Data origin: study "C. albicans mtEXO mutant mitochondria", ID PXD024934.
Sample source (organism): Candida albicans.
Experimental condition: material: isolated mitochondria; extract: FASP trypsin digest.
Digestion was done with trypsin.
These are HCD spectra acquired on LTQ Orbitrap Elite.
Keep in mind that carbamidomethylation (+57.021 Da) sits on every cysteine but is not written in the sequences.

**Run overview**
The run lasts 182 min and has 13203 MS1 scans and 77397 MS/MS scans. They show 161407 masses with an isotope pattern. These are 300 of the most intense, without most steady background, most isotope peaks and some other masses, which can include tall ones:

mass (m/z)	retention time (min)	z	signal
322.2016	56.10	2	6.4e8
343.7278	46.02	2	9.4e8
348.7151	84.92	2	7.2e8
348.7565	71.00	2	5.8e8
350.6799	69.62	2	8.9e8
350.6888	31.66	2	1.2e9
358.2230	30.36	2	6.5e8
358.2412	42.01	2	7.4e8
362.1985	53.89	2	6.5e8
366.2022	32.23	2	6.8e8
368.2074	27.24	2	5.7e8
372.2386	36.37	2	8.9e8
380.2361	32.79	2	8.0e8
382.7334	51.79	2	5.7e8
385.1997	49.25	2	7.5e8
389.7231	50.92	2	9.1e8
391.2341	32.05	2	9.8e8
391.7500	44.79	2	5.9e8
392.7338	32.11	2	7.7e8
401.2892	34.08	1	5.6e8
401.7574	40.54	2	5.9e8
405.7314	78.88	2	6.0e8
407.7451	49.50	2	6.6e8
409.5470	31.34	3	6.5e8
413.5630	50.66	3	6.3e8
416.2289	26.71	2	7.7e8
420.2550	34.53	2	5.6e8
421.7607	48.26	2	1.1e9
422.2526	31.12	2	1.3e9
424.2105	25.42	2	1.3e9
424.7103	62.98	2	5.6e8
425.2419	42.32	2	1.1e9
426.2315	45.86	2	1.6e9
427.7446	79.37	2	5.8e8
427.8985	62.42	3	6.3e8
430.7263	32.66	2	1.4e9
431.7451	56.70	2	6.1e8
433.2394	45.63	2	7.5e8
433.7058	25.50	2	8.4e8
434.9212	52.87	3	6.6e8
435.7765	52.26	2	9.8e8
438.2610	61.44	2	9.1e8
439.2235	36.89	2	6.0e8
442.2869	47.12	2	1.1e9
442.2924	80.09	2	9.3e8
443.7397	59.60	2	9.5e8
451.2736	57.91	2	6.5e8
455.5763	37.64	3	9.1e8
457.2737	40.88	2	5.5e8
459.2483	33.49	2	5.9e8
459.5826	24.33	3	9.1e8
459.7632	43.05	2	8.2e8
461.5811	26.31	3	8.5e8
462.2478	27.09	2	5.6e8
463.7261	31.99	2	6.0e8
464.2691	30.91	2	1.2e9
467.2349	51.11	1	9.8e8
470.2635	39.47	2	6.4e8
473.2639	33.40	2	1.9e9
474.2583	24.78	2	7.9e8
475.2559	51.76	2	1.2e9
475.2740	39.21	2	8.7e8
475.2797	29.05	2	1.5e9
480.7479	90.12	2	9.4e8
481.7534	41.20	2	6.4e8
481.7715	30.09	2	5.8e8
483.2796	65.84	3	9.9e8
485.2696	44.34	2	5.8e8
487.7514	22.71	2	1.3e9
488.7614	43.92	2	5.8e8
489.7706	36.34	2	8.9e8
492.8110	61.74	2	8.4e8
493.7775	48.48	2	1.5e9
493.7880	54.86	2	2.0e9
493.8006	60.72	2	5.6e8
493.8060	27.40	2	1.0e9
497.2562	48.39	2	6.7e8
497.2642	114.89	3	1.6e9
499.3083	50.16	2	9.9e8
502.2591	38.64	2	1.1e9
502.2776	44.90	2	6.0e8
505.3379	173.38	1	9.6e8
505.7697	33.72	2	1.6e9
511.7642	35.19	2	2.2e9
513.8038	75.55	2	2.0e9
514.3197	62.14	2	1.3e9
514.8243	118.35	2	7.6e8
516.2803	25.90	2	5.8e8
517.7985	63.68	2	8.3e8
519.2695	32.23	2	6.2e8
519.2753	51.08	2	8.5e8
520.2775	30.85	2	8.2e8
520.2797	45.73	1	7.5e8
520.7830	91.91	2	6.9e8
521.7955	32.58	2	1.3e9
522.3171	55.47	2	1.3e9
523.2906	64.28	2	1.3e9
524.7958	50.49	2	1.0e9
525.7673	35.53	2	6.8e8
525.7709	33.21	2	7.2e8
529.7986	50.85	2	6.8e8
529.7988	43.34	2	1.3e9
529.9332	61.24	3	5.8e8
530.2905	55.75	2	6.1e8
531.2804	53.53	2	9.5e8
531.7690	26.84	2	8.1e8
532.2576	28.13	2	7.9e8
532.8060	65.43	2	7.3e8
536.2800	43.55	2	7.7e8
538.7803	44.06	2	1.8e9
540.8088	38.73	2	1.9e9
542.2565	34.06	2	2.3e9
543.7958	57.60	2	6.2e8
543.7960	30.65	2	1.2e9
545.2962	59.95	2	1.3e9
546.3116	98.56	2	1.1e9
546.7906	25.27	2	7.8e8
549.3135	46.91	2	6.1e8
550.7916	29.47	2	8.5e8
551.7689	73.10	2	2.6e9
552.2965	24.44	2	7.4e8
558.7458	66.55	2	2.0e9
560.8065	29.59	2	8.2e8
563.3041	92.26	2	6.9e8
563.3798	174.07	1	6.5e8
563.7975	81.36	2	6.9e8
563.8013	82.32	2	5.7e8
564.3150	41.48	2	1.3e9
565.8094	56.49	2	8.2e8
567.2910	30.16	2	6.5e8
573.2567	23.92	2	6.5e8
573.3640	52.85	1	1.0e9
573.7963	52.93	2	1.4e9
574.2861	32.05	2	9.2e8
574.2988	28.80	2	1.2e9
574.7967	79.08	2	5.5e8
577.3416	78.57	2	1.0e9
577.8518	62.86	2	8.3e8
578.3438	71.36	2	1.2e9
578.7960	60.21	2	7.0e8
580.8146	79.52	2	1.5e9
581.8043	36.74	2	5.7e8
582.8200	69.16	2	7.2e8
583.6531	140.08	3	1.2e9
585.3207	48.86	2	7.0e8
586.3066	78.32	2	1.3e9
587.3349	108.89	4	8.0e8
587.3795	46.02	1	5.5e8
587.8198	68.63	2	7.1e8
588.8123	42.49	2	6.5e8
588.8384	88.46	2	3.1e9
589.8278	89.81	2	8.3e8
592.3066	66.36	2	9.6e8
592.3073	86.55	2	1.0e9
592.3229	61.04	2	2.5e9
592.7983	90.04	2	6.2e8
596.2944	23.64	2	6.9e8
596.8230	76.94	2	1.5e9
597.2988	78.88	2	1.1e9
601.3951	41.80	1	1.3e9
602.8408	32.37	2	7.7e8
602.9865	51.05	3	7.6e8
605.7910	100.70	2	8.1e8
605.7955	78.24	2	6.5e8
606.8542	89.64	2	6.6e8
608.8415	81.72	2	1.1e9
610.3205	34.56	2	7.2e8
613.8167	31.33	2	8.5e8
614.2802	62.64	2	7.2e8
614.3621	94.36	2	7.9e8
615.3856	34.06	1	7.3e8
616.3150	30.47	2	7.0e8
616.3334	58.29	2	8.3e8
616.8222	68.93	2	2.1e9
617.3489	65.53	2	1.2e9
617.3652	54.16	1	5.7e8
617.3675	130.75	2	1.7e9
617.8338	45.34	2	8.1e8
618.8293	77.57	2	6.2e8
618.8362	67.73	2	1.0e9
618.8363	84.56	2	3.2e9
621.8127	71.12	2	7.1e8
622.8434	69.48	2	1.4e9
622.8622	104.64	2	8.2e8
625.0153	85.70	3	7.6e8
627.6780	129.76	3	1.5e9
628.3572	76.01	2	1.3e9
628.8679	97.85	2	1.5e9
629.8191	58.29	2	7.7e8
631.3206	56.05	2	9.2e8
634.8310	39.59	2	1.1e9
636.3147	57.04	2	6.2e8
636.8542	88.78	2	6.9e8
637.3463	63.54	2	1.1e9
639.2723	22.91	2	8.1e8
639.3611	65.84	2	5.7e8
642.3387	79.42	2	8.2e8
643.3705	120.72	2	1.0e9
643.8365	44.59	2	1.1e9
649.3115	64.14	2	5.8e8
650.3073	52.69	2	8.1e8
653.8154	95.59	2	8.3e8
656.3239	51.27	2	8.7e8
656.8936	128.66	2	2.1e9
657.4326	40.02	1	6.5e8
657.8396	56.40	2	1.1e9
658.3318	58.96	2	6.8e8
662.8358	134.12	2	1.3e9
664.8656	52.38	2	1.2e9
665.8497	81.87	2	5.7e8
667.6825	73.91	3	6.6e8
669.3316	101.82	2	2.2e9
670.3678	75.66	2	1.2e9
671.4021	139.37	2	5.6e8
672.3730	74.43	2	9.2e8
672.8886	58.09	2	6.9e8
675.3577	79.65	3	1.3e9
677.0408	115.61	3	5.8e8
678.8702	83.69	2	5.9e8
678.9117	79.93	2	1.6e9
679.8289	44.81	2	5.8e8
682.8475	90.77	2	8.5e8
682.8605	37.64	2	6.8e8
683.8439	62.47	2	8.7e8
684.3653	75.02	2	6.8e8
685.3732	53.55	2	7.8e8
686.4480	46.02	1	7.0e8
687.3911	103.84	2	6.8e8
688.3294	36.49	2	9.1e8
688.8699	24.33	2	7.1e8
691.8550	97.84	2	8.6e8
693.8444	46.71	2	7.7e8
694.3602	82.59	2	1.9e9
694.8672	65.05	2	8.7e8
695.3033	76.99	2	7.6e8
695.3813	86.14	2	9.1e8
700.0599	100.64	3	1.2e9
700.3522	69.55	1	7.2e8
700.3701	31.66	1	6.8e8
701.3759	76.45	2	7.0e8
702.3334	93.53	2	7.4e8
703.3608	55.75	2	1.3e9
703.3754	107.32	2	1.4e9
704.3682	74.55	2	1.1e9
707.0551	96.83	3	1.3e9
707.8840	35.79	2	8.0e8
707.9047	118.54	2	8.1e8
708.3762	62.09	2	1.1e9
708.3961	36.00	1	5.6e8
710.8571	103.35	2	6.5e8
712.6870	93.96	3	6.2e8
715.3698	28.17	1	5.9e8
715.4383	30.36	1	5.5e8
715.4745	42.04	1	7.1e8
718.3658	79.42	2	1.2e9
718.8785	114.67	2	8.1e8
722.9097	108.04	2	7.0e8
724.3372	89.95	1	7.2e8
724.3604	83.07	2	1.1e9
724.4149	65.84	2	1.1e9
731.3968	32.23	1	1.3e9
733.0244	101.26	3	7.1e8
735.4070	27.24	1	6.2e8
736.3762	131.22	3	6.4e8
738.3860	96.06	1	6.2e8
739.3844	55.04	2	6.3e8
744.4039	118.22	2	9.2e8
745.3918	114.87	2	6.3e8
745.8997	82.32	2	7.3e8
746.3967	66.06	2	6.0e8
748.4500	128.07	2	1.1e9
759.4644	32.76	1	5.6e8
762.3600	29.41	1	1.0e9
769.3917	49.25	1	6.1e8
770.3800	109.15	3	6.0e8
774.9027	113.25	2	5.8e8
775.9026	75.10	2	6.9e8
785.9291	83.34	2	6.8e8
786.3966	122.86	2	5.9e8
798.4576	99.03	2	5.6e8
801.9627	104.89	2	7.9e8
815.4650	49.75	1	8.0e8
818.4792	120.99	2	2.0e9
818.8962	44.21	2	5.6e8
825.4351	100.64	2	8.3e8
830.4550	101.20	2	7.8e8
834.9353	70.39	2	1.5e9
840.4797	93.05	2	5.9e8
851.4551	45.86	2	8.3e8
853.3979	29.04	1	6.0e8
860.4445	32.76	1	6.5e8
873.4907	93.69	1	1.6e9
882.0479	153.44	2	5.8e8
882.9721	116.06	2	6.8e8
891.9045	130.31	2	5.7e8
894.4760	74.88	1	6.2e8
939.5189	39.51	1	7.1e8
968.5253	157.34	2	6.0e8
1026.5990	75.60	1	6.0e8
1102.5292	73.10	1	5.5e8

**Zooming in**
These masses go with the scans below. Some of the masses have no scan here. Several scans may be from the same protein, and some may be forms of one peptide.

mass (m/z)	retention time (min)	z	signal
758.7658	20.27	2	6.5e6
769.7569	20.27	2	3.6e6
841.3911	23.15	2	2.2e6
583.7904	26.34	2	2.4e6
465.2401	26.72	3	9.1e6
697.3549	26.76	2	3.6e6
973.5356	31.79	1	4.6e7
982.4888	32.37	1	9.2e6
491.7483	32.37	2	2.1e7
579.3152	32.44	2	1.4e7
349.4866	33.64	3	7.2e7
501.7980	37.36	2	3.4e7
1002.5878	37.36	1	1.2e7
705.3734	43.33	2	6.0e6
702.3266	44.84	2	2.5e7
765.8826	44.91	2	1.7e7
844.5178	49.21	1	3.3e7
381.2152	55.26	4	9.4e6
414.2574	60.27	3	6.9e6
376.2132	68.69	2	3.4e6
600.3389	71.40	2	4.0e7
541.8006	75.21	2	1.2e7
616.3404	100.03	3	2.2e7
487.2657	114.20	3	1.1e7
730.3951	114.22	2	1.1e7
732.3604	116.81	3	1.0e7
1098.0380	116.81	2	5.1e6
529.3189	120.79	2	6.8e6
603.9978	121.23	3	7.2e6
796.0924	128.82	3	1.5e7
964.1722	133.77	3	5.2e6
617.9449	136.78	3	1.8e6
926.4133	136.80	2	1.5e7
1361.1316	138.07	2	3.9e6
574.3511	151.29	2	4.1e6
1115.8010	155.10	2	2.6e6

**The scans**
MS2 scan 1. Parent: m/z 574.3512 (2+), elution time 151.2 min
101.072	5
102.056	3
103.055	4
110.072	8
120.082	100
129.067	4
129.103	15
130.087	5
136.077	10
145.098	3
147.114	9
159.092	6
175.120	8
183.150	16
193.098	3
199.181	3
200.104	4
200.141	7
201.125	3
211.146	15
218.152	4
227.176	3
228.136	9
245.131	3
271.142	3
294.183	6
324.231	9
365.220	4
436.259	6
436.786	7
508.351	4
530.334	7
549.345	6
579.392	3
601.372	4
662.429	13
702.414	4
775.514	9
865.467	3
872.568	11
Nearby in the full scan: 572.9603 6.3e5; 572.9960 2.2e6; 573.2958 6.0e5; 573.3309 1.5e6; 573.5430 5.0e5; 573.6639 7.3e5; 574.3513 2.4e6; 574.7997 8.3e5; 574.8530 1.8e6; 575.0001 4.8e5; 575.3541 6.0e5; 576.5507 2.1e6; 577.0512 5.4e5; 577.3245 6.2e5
Possible sequences:
1) GAFPLLIAAFK	confident, 99%
Protein: 5'-3' exoribonuclease 1 (KEM1, A0A1D8PFP3)
Peaks accounted for: 101.072 a2; 120.082 imm. F; 129.067 b2; 129.103 y1-H2O; 130.087 y1-NH3; 147.114 y1; 183.150 internal-PL-CO; 199.181 internal-LL-CO; 211.146 internal-PL; 227.176 internal-LL; 245.131 internal-FP; 294.183 y2; 324.231 internal-PLL; 365.220 y3; 436.259 y4; 436.786 y8²⁺; 508.351 internal-PLLIA; 549.345 y5; 579.392 internal-PLLIAA; 662.429 y6; 775.514 y7; 872.568 y8

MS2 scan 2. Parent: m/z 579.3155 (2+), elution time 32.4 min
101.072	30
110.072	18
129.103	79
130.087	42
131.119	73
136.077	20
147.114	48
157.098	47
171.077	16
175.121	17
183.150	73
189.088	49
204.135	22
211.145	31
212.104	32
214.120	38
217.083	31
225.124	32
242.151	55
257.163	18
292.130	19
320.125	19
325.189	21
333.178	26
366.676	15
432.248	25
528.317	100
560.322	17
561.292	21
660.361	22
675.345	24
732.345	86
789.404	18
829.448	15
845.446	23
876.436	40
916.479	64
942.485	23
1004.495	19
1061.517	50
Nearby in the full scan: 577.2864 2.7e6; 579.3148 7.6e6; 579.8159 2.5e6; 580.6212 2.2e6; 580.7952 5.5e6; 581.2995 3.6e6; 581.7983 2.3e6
Possible sequences:
1) IQSTAEPNIGK	confident, 99%
Protein: 5'-3' exoribonuclease 1 (KEM1, A0A1D8PFP3)
Peaks accounted for: 101.072 imm. Q; 129.103 y1-H2O; 130.087 y1-NH3; 147.114 y1; 204.135 y2; 225.124 b2-NH3; 242.151 b2; 325.189 internal-PNI; 528.317 y5; 829.448 y8; 916.479 y9

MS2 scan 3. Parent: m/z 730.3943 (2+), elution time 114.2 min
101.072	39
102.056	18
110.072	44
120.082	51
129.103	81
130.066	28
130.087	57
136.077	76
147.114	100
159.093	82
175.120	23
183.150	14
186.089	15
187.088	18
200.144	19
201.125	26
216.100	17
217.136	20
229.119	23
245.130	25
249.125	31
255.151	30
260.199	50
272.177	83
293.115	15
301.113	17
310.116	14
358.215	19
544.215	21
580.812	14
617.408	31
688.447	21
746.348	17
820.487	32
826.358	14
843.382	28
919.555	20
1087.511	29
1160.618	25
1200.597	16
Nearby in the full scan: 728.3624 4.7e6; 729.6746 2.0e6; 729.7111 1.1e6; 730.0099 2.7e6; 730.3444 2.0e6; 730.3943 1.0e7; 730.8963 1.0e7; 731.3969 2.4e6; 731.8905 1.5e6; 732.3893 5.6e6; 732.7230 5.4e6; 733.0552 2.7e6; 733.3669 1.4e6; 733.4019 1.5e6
Possible sequences:
1) WIGDHYAPFLLK	confident, 99%
Protein: Sphingolipid transporter (NCR1, A0A1D8PFW9)
Peaks accounted for: 110.072 imm. H; 120.082 imm. F; 129.103 y1-H2O; 130.087 y1-NH3; 136.077 imm. Y; 147.114 y1; 159.093 imm. W; 217.136 internal-PF-CO; 245.130 internal-PF; 260.199 y2; 272.177 a2; 310.116 internal-GDH; 358.215 internal-PFL; 580.812 y10²⁺; 617.408 y5; 688.447 y6; 843.382 b7; 1087.511 b9; 1160.618 y10; 1200.597 b10

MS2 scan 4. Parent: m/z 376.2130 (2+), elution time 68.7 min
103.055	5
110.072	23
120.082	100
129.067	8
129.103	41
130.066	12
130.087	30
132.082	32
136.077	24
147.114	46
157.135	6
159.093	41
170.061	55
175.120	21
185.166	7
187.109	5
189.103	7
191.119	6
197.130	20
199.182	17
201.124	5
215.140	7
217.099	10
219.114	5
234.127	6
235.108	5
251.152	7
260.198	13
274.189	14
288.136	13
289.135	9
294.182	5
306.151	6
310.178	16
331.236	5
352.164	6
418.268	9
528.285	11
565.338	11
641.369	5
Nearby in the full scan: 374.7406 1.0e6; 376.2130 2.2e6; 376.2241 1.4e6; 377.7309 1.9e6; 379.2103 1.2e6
Possible sequences: no confident match

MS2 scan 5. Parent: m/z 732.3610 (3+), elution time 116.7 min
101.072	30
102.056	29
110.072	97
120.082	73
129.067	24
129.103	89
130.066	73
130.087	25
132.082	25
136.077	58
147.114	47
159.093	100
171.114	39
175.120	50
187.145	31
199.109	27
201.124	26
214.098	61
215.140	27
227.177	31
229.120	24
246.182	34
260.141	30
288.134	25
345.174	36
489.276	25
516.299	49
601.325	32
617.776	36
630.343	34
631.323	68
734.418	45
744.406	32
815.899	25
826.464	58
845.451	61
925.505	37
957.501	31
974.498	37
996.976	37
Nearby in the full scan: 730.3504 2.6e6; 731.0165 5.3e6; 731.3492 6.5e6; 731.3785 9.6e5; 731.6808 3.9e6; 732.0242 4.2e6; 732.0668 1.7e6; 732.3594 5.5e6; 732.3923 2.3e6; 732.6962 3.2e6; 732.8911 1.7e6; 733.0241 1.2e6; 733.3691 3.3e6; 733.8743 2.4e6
Possible sequences:
1) WWFDKESQLETLNENVR isolated at M+1	probable, 90%
Protein: Sphingolipid transporter (NCR1, A0A1D8PFW9)
Peaks accounted for: 101.072 imm. Q; 102.056 imm. E; 120.082 imm. F; 159.093 imm. W; 175.120 y1; 345.174 a2; 631.323 y5; 744.406 y6; 845.451 y7; 974.498 y8

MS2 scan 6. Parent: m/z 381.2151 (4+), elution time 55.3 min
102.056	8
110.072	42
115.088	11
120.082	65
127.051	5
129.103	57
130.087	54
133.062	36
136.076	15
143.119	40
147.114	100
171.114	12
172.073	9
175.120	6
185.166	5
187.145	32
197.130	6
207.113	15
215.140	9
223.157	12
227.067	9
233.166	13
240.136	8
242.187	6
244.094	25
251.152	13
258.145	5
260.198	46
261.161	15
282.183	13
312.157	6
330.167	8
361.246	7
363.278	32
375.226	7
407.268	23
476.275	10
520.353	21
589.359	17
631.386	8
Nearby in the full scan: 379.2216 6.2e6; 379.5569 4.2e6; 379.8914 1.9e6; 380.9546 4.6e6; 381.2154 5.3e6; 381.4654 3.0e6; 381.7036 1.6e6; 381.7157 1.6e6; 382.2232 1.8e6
Possible sequences:
1) LPTLHLNKDDVEK	possible, 60%
Protein: 5'-3' exoribonuclease 1 (KEM1, A0A1D8PFP3), if the peptide is right
Peaks accounted for: 102.056 imm. E; 110.072 imm. H; 129.103 y1-H2O; 130.087 y1-NH3; 147.114 y1; 258.145 y2-H2O; 375.226 y3; 407.268 b4-H2O

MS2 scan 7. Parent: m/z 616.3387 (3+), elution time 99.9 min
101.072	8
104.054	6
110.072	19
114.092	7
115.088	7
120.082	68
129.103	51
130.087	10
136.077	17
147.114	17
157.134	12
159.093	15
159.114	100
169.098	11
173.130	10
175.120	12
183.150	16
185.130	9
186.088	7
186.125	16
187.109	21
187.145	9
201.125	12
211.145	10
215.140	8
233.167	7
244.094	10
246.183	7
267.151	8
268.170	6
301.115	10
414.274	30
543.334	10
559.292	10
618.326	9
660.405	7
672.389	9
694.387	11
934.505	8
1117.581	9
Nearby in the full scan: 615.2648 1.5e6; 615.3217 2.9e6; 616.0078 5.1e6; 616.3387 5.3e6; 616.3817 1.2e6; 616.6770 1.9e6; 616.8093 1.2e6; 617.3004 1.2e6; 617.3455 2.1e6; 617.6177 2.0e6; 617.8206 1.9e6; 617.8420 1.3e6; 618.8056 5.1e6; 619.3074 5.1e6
Possible sequences:
1) SVFGKPLPCAEFVPAVK isolated at M+1	probable, 90%
Protein: Sphingolipid transporter (NCR1, A0A1D8PFW9)
Peaks accounted for: 120.082 imm. F; 129.103 y1-H2O; 130.087 y1-NH3; 147.114 y1; 159.114 y3²⁺; 169.098 b2-H2O; 183.150 internal-PL-CO; 186.125 internal-GK; 187.109 b2; 211.145 internal-PL; 246.183 y2; 268.170 internal-VPA; 414.274 y4; 559.292 y10²⁺; 1117.581 y10

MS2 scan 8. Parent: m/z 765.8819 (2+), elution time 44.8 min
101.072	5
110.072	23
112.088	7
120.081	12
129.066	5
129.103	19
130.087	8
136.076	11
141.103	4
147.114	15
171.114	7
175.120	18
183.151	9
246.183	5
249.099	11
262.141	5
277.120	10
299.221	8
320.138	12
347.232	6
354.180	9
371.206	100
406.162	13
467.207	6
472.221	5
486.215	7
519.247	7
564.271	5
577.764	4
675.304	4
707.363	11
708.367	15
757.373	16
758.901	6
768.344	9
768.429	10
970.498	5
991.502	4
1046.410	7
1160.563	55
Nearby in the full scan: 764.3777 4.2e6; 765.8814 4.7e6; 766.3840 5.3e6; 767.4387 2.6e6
Possible sequences:
1) RVDPLISSCPACR	possible, 60%
Protein: Sphingolipid transporter (NCR1, A0A1D8PFW9), if the peptide is right
Peaks accounted for: 112.088 imm. R-NH3; 175.120 y1; 354.180 b3-NH3; 371.206 b3; 467.207 y8-NH3²⁺; 486.215 y4-NH3; 757.373 precursor-NH3²⁺; 1160.563 y10

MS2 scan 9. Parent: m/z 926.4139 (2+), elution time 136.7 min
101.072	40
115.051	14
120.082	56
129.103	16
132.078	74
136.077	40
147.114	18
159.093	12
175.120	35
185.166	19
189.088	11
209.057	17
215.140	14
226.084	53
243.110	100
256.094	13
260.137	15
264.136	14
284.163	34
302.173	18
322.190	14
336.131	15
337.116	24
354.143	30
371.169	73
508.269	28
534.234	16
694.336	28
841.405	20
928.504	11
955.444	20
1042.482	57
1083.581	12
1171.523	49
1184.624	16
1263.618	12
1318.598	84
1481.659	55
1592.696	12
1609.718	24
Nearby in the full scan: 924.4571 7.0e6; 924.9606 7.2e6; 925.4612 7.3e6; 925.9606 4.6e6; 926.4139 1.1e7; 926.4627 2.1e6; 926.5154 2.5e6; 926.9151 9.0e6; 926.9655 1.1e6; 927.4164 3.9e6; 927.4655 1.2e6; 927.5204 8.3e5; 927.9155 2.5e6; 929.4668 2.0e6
Possible sequences:
1) NQQYFESNFGEWFR	confident, 99%
Protein: Sphingolipid transporter (NCR1, A0A1D8PFW9)
Peaks accounted for: 101.072 imm. Q; 120.082 imm. F; 136.077 imm. Y; 159.093 imm. W; 175.120 y1; 226.084 b2-NH3; 243.110 b2; 322.190 y2; 354.143 b3-NH3; 371.169 b3; 508.269 y3; 534.234 b4; 694.336 y5; 841.405 y6; 955.444 y7; 1042.482 y8; 1171.523 y9; 1318.598 y10; 1481.659 y11; 1592.696 y12-NH3; 1609.718 y12

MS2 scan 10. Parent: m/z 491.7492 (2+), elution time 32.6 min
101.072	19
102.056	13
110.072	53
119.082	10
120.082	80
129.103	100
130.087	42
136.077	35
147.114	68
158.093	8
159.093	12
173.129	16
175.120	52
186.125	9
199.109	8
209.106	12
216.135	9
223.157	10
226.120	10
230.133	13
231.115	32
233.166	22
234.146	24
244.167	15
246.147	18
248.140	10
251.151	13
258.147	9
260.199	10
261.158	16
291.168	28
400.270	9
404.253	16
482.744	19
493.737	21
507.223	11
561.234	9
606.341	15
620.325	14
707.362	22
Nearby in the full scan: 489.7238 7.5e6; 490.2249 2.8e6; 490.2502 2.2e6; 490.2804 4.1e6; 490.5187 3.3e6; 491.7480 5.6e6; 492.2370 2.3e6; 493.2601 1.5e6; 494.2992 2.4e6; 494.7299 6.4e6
Possible sequences:
1) QFSSEIGSK	confident, 99%
Protein: Sphingolipid transporter (NCR1, A0A1D8PFW9)
Peaks accounted for: 101.072 a1; 102.056 imm. E; 120.082 imm. F; 129.103 y1-H2O; 130.087 y1-NH3; 147.114 y1; 216.135 y2-H2O; 234.146 y2; 248.140 a2; 258.147 y5-H2O²⁺; 291.168 y3; 404.253 y4; 482.744 precursor-H2O²⁺; 561.234 b5-H2O; 620.325 y6; 707.362 y7

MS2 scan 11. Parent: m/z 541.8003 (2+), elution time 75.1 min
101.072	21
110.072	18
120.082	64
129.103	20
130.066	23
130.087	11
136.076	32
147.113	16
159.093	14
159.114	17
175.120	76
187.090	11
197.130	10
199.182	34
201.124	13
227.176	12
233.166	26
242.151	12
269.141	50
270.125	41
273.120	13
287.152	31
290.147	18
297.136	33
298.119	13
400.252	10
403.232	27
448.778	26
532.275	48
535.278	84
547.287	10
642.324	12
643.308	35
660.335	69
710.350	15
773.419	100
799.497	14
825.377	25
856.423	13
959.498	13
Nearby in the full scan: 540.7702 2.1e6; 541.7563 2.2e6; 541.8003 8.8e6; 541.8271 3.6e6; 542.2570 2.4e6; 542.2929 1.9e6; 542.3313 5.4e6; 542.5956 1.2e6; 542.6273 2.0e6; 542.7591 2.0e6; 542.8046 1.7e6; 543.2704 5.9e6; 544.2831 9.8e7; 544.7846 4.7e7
Possible sequences:
1) IIYVQDFGK	probable, 90%
Protein: 5'-3' exoribonuclease 1 (KEM1, A0A1D8PFP3)
Peaks accounted for: 101.072 imm. Q; 120.082 imm. F; 129.103 y1-H2O; 130.087 y1-NH3; 136.076 imm. Y; 147.113 y1; 199.182 a2; 227.176 b2; 856.423 y7

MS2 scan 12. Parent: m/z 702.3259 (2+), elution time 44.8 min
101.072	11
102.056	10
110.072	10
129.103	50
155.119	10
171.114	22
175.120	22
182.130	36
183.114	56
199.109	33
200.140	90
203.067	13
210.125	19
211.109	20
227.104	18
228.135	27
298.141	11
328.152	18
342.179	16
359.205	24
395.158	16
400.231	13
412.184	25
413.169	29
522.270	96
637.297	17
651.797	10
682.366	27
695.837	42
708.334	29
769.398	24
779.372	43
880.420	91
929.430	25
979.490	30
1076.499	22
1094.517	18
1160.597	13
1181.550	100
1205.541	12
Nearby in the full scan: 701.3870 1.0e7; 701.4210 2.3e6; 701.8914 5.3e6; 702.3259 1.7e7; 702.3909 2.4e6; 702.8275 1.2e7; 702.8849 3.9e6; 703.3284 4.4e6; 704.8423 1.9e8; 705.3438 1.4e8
Possible sequences:
1) TPEFCSPNAPQR	confident, 99%
Protein: Sphingolipid transporter (NCR1, A0A1D8PFW9)
Peaks accounted for: 101.072 imm. Q; 102.056 imm. E; 171.114 a2; 175.120 y1; 199.109 b2; 328.152 b3; 400.231 y3; 651.797 y11²⁺; 682.366 y6; 769.398 y7; 929.430 y8; 1076.499 y9; 1205.541 y10

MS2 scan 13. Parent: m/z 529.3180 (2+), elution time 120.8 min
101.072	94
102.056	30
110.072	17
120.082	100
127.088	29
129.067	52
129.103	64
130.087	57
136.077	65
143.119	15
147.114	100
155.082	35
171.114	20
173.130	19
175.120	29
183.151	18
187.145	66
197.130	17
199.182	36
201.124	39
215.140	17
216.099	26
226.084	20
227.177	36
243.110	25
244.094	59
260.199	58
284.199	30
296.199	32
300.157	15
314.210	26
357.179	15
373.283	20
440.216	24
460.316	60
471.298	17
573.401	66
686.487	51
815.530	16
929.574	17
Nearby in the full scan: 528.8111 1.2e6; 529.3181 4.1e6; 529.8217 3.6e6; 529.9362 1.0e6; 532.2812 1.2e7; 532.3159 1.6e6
Possible sequences:
1) GANELLSLLK	confident, 99%
Protein: 5'-3' exoribonuclease 1 (KEM1, A0A1D8PFP3)
Peaks accounted for: 101.072 a2; 102.056 imm. E; 129.067 b2; 129.103 y1-H2O; 130.087 y1-NH3; 147.114 y1; 173.130 internal-LS-CO; 199.182 internal-LL-CO; 201.124 internal-LS; 216.099 internal-NE-CO; 226.084 b3-NH3; 227.177 internal-LL; 243.110 b3; 244.094 internal-NE; 260.199 y2; 296.199 internal-LLS-H2O; 314.210 internal-LLS; 357.179 internal-NEL; 373.283 y3; 460.316 y4; 573.401 y5; 686.487 y6; 815.530 y7; 929.574 y8

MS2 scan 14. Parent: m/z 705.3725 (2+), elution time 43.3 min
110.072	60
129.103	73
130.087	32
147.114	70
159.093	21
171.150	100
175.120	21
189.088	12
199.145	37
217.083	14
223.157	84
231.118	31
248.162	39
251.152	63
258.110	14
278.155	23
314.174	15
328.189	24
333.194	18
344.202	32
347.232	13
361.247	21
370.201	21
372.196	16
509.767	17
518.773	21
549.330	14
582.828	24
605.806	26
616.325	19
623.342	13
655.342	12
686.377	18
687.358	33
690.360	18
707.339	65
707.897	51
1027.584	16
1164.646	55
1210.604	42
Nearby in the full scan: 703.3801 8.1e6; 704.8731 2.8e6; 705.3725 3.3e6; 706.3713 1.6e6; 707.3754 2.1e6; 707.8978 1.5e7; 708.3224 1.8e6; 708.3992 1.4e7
Possible sequences:
1) VVSEENKFESIK isolated at M+1	probable, 85%
Protein: 5'-3' exoribonuclease 1 (KEM1, A0A1D8PFP3)
Peaks accounted for: 129.103 y1-H2O; 130.087 y1-NH3; 147.114 y1; 171.150 a2; 199.145 b2; 347.232 y3; 605.806 y10²⁺; 623.342 y5; 655.342 y11²⁺; 1210.604 y10

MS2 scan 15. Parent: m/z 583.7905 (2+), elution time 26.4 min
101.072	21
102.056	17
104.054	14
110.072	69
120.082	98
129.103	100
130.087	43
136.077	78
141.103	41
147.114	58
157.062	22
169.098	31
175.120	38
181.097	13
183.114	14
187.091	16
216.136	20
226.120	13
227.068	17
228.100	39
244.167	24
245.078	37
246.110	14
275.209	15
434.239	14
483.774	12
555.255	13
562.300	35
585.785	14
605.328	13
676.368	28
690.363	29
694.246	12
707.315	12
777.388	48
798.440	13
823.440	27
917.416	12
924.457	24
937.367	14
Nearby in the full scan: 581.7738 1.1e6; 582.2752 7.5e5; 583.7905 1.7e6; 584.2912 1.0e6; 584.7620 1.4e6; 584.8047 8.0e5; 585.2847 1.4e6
Possible sequences:
1) EDVFASQDKK	confident, 99%
Protein: 5'-3' exoribonuclease 2 (RAT1, Q5AMG5)
Peaks accounted for: 101.072 imm. Q; 102.056 a1; 120.082 imm. F; 129.103 y1-H2O; 130.087 y1-NH3; 147.114 y1; 227.068 b2-H2O; 245.078 b2; 275.209 y2; 605.328 y5; 676.368 y6; 823.440 y7

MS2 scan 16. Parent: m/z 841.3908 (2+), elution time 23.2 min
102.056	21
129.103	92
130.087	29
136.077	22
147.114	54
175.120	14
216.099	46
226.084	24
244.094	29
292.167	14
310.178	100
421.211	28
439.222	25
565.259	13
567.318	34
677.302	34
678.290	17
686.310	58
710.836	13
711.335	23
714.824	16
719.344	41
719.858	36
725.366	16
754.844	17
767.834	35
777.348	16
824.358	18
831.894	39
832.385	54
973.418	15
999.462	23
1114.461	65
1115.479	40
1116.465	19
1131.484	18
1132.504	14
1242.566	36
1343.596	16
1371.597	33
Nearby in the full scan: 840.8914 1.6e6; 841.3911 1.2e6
Possible sequences:
1) NEPLRDCNDKEYK isolated at M+1	confident, 99%
Protein: Sphingolipid transporter (NCR1, A0A1D8PFW9)
Peaks accounted for: 102.056 imm. E; 129.103 y1-H2O; 130.087 y1-NH3; 136.077 imm. Y; 147.114 y1; 216.099 a2; 226.084 b2-H2O; 244.094 b2; 292.167 y2-H2O; 310.178 y2; 421.211 y3-H2O; 439.222 y3; 567.318 y4; 677.302 b11-H2O²⁺; 686.310 b11²⁺; 710.836 y11-NH3²⁺; 711.335 y11-NH3²⁺+i; 719.344 y11²⁺; 725.366 b6; 767.834 b12²⁺; 831.894 precursor-H2O²⁺; 832.385 precursor-NH3²⁺; 1114.461 b9; 1242.566 b10; 1371.597 b11

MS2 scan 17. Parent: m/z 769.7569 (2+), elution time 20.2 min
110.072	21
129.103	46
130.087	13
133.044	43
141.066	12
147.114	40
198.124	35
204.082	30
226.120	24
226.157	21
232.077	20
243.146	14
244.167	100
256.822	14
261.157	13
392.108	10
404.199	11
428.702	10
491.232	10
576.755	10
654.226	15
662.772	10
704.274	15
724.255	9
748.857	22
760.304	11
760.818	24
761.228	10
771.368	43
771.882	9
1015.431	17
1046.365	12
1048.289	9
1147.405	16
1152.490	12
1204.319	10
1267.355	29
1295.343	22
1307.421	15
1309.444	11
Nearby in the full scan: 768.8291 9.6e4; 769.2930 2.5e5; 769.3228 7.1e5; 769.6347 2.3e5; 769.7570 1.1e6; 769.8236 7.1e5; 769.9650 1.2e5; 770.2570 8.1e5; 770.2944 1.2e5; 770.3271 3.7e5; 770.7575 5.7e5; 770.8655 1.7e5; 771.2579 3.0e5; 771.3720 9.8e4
Possible sequences:
1) CACTDCEESCPK and a sodium ion in place of a proton (+21.982 Da), position not fixed by the fragments	probable, 90%
Protein: Sphingolipid transporter (NCR1, A0A1D8PFW9)
Peaks accounted for: 129.103 y1-H2O; 130.087 y1-NH3; 133.044 a1; 147.114 y1; 204.082 a2; 226.157 y2-H2O; 232.077 b2; 244.167 y2; 392.108 b3; 404.199 y3; 491.232 y4; 654.226 y10²⁺; 1046.365 y8; 1048.289 b8; 1147.405 y9; 1267.355 a10; 1295.343 b10

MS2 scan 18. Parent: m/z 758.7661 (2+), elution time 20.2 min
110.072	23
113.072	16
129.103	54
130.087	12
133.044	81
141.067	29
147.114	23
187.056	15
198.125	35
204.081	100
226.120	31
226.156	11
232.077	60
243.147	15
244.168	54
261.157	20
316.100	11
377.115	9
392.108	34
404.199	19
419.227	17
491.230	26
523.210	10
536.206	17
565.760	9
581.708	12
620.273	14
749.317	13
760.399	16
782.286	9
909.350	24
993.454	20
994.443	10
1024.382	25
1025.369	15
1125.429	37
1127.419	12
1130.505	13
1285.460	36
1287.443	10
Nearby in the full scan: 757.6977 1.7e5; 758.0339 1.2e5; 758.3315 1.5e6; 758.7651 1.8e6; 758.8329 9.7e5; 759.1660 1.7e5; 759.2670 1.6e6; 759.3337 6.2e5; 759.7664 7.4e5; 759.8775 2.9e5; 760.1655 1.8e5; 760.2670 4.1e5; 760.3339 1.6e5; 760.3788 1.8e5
Against scan 17, the neutral mass is about 21.98 Da lighter. Recurring here: scan 17's b2, b3, y1, y2, y3 and y4. Moved by the same mass: that scan's y8 to 1024.382, y9 to 1125.429.
Possible sequences:
1) CACTDCEESCPK	confident, 99%
Protein: Sphingolipid transporter (NCR1, A0A1D8PFW9)
Peaks accounted for: 129.103 y1-H2O; 130.087 y1-NH3; 133.044 a1; 147.114 y1; 204.081 a2; 226.156 y2-H2O; 232.077 b2; 244.168 y2; 377.115 internal-CTD; 392.108 b3; 404.199 y3; 491.230 y4; 620.273 y5; 749.317 y6; 909.350 y7; 1024.382 y8; 1125.429 y9; 1285.460 y10

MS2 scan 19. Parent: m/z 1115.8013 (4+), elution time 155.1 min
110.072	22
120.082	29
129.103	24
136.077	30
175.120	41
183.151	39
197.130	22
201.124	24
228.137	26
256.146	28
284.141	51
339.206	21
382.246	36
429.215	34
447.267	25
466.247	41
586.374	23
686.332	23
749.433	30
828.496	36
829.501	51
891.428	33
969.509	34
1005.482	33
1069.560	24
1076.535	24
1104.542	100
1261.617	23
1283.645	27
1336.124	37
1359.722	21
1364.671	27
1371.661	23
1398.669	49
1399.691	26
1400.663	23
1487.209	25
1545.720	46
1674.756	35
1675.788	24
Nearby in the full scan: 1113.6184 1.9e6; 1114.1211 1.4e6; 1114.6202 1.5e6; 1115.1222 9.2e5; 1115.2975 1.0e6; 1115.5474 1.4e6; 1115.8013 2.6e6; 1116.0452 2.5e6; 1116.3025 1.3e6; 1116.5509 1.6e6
Possible sequences:
1) LEDNRVDYVPWVTISPIQLQDNDEIDEPVHLEYNFSR isolated at M+2	possible, 50%
Protein: Sphingolipid transporter (NCR1, A0A1D8PFW9), if the peptide is right
Peaks accounted for: 110.072 imm. H; 120.082 imm. F; 136.077 imm. Y; 175.120 y1; 339.206 internal-PIQ; 686.332 y5; 1005.482 b8; 1104.542 b9; 1336.124 y22²⁺; 1399.691 b35³⁺

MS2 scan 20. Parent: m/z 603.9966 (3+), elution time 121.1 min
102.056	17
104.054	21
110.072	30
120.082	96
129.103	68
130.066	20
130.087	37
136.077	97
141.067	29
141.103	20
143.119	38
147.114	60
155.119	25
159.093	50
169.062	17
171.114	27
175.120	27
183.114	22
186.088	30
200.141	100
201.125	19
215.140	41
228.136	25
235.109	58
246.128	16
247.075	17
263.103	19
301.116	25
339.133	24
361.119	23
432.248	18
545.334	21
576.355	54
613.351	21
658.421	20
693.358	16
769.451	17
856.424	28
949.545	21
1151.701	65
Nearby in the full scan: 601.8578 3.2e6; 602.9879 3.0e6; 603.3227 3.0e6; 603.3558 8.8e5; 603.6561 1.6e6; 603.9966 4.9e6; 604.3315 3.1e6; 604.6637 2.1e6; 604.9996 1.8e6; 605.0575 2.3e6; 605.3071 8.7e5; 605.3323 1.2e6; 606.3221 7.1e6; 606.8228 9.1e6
Possible sequences:
1) ANDMNIPIIRPEWLK	probable, 90%
Protein: Chitin biosynthesis protein CHS5 (CHS5, O74161)
Peaks accounted for: 102.056 imm. E; 104.054 imm. M; 129.103 y1-H2O; 130.087 y1-NH3; 147.114 y1; 159.093 imm. W; 169.062 b2-NH3; 186.088 b2; 301.116 b3; 361.119 internal-NDM; 576.355 y9²⁺; 1151.701 y9

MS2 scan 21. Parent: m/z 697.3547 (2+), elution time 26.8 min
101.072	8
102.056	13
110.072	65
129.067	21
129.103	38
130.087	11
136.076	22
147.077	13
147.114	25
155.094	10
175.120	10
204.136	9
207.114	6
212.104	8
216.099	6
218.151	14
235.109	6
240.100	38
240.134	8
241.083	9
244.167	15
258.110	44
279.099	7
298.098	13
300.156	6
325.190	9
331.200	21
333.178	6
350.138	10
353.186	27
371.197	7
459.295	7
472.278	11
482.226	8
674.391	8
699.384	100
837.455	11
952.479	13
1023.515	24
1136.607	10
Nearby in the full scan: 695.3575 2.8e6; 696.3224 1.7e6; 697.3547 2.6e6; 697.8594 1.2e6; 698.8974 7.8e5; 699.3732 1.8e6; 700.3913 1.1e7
Possible sequences:
1) EQIADYSQKPSK	confident, 99%
Protein: Snf5p (SNF5, A0A1D8PJZ6)
Peaks accounted for: 101.072 imm. Q; 102.056 a1; 129.103 y1-H2O; 130.087 y1-NH3; 136.076 imm. Y; 147.114 y1; 216.099 internal-SQ; 240.100 b2-H2O; 241.083 b2-NH3; 258.110 b2; 279.099 internal-DY; 300.156 internal-IAD; 331.200 y3; 350.138 internal-ADY; 353.186 b3-H2O; 371.197 b3; 459.295 y4; 674.391 y6; 837.455 y7; 952.479 y8; 1023.515 y9; 1136.607 y10

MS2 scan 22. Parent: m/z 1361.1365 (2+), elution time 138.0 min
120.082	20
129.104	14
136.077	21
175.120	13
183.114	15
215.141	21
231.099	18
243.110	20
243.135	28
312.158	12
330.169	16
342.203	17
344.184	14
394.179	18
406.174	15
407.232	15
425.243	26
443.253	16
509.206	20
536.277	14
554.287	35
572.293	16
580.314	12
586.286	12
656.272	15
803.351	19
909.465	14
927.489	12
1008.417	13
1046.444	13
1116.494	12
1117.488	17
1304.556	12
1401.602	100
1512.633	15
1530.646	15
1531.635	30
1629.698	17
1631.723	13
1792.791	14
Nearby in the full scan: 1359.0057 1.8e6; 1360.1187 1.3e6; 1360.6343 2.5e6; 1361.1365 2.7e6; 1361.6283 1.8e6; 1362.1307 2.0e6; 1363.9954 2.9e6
Possible sequences:
1) EIVTEINQYVEPGMANQFFDSCK isolated at M+2	confident, 99%
Protein: Sphingolipid transporter (NCR1, A0A1D8PFW9)
Peaks accounted for: 120.082 imm. F; 129.104 y1-H2O; 136.077 imm. Y; 215.141 a2; 231.099 internal-TE; 243.110 internal-NQ; 243.135 b2; 312.158 internal-VTE-H2O; 330.169 internal-VTE; 342.203 b3; 344.184 internal-TEI; 394.179 y3; 406.174 internal-NQY; 425.243 b4-H2O; 443.253 b4; 509.206 y4; 554.287 b5-H2O; 572.293 b5; 656.272 y5; 803.351 y6; 909.465 b8-H2O; 927.489 b8; 1116.494 y9; 1304.556 y11; 1401.602 y12; 1512.633 y13-H2O; 1530.646 y13; 1629.698 y14; 1792.791 y15

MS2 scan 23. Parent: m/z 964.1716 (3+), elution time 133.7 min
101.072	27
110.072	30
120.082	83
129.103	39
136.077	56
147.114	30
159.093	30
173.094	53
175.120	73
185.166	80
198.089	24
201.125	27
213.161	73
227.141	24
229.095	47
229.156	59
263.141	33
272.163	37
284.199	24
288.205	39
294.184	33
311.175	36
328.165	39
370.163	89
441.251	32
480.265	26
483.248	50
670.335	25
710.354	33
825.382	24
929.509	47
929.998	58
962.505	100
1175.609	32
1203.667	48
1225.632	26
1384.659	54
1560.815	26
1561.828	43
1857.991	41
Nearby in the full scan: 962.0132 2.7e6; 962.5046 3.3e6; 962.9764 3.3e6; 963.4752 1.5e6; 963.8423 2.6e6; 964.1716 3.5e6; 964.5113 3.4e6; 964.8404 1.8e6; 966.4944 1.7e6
Possible sequences:
1) LVNNVSGSNFPTVDEISSLEELKEIR isolated at M+1	probable, 90%
Protein: 5'-3' exoribonuclease 1 (KEM1, A0A1D8PFP3)
Peaks accounted for: 120.082 imm. F; 175.120 y1; 185.166 a2; 213.161 b2; 288.205 y2; 328.165 internal-VNN; 441.251 b4; 929.509 y16²⁺; 1175.609 y21²⁺; 1203.667 y10; 1560.815 y13; 1561.828 y13+i; 1857.991 y16

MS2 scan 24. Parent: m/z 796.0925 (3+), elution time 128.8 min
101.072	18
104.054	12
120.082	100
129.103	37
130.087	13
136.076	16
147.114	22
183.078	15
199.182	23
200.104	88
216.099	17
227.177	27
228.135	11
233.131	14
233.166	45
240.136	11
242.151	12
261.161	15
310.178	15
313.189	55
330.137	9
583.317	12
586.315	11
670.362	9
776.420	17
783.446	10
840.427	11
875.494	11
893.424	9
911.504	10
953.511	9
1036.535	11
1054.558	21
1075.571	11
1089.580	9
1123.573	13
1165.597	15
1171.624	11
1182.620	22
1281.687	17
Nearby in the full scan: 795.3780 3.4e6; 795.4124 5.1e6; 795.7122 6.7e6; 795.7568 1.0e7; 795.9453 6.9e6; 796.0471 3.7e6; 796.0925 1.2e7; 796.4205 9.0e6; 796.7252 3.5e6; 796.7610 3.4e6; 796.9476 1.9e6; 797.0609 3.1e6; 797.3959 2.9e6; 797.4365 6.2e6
Possible sequences:
1) FLGDEKPLLGGSPYQINFVYK isolated at M+1	probable, 90%
Protein: Sphingolipid transporter (NCR1, A0A1D8PFW9)
Peaks accounted for: 101.072 imm. Q; 120.082 imm. F; 129.103 y1-H2O; 130.087 y1-NH3; 136.076 imm. Y; 147.114 y1; 228.135 internal-LGG; 233.166 a2; 261.161 b2; 310.178 y2; 586.315 y9²⁺; 670.362 y5; 783.446 y6; 911.504 y7; 1171.624 y9

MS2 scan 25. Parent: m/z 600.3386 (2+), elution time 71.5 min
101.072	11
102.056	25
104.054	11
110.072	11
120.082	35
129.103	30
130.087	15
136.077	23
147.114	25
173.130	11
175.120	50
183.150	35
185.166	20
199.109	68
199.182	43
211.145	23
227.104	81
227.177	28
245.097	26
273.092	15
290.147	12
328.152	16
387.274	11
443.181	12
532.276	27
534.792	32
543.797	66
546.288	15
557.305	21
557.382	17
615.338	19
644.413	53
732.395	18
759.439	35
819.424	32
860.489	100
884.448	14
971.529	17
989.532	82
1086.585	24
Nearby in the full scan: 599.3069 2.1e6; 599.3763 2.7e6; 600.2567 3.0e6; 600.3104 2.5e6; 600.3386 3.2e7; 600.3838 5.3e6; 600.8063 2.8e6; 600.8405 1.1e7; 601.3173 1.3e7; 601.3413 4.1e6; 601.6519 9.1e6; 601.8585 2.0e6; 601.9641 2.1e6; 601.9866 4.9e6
Possible sequences:
1) LPETDSGLVLR	confident, 99%
Protein: Sphingolipid transporter (NCR1, A0A1D8PFW9)
Peaks accounted for: 102.056 imm. E; 175.120 y1; 183.150 a2; 199.109 internal-PE-CO; 211.145 b2; 227.104 internal-PE; 328.152 internal-PET; 387.274 y3; 443.181 internal-PETD; 534.792 y10-H2O²⁺; 543.797 y10²⁺; 557.382 y5; 644.413 y6; 759.439 y7; 860.489 y8; 971.529 y9-H2O; 989.532 y9; 1086.585 y10

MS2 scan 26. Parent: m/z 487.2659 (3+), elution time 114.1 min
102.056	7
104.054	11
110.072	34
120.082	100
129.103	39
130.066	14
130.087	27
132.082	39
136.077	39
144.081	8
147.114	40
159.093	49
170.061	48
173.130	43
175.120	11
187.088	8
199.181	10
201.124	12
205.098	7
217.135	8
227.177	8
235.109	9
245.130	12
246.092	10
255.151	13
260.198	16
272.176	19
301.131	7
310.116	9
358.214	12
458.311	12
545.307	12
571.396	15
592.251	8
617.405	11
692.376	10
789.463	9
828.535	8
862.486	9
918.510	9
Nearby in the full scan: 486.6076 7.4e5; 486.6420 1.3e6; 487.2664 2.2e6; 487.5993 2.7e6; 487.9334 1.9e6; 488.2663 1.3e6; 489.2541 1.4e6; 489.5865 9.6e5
Same neutral mass as scan 3, in a different charge state and at about the same time. Shared peaks include scan 3's y1, y2 and y5.
Possible sequences:
1) WIGDHYAPFLLK	probable, 90%
Protein: Sphingolipid transporter (NCR1, A0A1D8PFW9)
Peaks accounted for: 110.072 imm. H; 120.082 imm. F; 129.103 y1-H2O; 130.087 y1-NH3; 136.077 imm. Y; 147.114 y1; 159.093 imm. W; 199.181 internal-LL-CO; 217.135 internal-PF-CO; 227.177 internal-LL; 235.109 internal-YA; 245.130 internal-PF; 260.198 y2; 272.176 a2; 301.131 internal-HY; 310.116 internal-GDH; 358.214 internal-PFL; 617.405 y5

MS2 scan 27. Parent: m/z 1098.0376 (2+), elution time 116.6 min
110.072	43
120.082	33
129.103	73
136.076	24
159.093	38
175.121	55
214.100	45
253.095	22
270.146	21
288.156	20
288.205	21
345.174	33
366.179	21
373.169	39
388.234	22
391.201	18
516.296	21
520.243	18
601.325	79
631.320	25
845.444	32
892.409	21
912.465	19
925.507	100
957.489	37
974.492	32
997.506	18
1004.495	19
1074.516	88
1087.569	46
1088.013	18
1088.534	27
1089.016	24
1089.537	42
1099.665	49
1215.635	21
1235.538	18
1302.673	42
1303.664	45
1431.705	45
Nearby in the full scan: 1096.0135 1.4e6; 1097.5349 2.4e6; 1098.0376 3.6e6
Possible sequences:
1) WWFDKESQLETLNENVR isolated at M+1	confident, 99%
Protein: Sphingolipid transporter (NCR1, A0A1D8PFW9)
Peaks accounted for: 120.082 imm. F; 159.093 imm. W; 175.121 y1; 345.174 a2; 373.169 b2; 388.234 y3; 391.201 internal-FDK; 520.243 b3; 631.320 y5; 845.444 y7; 892.409 b6; 974.492 y8; 1004.495 y16²⁺; 1087.569 y9; 1088.534 precursor-H2O²⁺; 1089.016 precursor-NH3²⁺; 1215.635 y10; 1302.673 y11; 1431.705 y12

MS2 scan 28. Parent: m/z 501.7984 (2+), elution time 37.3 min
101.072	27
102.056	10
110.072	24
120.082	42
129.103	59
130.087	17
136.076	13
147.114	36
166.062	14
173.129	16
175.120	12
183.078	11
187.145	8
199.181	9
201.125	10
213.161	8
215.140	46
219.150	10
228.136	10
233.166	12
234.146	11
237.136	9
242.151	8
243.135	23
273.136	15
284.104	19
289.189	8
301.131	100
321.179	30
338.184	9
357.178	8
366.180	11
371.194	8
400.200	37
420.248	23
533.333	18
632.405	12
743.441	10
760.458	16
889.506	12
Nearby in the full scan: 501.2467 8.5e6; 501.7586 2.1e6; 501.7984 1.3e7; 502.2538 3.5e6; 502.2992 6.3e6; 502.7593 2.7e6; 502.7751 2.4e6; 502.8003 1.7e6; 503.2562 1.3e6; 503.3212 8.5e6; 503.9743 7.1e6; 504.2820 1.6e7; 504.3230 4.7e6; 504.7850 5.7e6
Possible sequences:
1) IEQVIVSSK	confident, 99%
Protein: Sphingolipid transporter (NCR1, A0A1D8PFW9)
Peaks accounted for: 101.072 imm. Q; 102.056 imm. E; 129.103 y1-H2O; 130.087 y1-NH3; 147.114 y1; 215.140 a2; 234.146 y2; 243.135 b2; 321.179 y3; 357.178 internal-EQV; 371.194 b3; 420.248 y4; 533.333 y5; 632.405 y6; 743.441 y7-NH3; 760.458 y7; 889.506 y8

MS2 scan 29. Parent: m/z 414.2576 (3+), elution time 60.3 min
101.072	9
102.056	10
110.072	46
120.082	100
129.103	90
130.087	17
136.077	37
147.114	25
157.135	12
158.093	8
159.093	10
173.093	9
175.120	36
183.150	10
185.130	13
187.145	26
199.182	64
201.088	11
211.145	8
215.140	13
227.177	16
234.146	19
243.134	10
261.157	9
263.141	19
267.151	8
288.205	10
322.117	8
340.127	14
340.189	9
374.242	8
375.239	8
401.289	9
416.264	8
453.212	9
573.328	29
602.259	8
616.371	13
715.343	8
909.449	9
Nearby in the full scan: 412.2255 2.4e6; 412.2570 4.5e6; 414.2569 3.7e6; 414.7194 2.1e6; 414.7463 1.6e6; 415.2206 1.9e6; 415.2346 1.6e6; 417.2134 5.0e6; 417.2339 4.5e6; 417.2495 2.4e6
Possible sequences:
1) LIEALKPIESK	probable, 90%
Protein: 5'-3' exoribonuclease 1 (KEM1, A0A1D8PFP3)
Peaks accounted for: 102.056 imm. E; 129.103 y1-H2O; 130.087 y1-NH3; 147.114 y1; 173.093 y3-H2O²⁺; 199.182 a2; 227.177 b2; 234.146 y2; 340.189 internal-PIE; 374.242 b7-H2O²⁺; 573.328 y5

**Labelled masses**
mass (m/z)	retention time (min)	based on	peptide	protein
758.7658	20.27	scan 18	CACTDCEESCPK	NCR1
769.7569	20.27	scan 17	CACTDCEESCPK and a sodium ion in place of a proton (+21.982 Da), position not fixed by the fragments	NCR1
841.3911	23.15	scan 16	NEPLRDCNDKEYK isolated at M+1	NCR1
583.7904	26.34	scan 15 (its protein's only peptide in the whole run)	EDVFASQDKK	RAT1 (rests on one peptide)
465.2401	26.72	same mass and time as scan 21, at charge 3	EQIADYSQKPSK	SNF5
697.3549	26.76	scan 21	EQIADYSQKPSK	SNF5
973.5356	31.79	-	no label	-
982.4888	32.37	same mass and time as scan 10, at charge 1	QFSSEIGSK	NCR1
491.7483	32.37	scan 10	QFSSEIGSK	NCR1
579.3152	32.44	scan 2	IQSTAEPNIGK	KEM1
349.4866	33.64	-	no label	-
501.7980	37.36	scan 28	IEQVIVSSK	NCR1
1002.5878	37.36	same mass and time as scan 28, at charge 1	IEQVIVSSK	NCR1
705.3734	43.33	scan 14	VVSEENKFESIK isolated at M+1	KEM1
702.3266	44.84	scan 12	TPEFCSPNAPQR	NCR1
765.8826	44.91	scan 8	RVDPLISSCPACR (uncertain)	NCR1, if the peptide is right
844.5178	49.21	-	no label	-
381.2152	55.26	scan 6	LPTLHLNKDDVEK (uncertain)	KEM1, if the peptide is right
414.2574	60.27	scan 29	LIEALKPIESK	KEM1
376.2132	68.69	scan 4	no label	-
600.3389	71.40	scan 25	LPETDSGLVLR	NCR1
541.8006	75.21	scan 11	IIYVQDFGK	KEM1
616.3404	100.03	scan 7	SVFGKPLPCAEFVPAVK isolated at M+1	NCR1
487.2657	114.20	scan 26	WIGDHYAPFLLK	NCR1
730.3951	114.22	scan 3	WIGDHYAPFLLK	NCR1
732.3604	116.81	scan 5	WWFDKESQLETLNENVR isolated at M+1	NCR1
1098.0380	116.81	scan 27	WWFDKESQLETLNENVR isolated at M+1	NCR1
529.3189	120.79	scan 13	GANELLSLLK	KEM1
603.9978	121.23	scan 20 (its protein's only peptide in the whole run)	ANDMNIPIIRPEWLK	CHS5 (rests on one peptide)
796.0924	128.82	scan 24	FLGDEKPLLGGSPYQINFVYK isolated at M+1	NCR1
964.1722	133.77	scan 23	LVNNVSGSNFPTVDEISSLEELKEIR isolated at M+1	KEM1
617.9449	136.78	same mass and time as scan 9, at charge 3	NQQYFESNFGEWFR	NCR1
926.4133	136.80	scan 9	NQQYFESNFGEWFR	NCR1
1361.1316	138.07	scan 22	EIVTEINQYVEPGMANQFFDSCK isolated at M+2	NCR1
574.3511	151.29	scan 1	GAFPLLIAAFK	KEM1
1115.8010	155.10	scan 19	LEDNRVDYVPWVTISPIQLQDNDEIDEPVHLEYNFSR isolated at M+2 (uncertain)	NCR1, if the peptide is right

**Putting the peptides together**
- Scans 1, 2, 11, 13, 14, 23 and 29: 7 peptides of 5'-3' exoribonuclease 1 (KEM1, A0A1D8PFP3). These scans cover residues 304-314, 663-673, 816-827, 966-976, 1074-1099, 1176-1184 and 1298-1307 of its 1504 residues. Scan 6 may belong here too.
- Scans 3, 5, 7, 9, 10, 12, 16, 17, 18, 22, 24, 25, 26, 27 and 28: 12 peptides of Sphingolipid transporter (NCR1, A0A1D8PFW9). These scans cover residues 49-65, 147-169, 197-253, 332-340, 397-419, 432-448, 792-803 and 941-952 of its 1256 residues. Scans 8 and 19 may belong here too.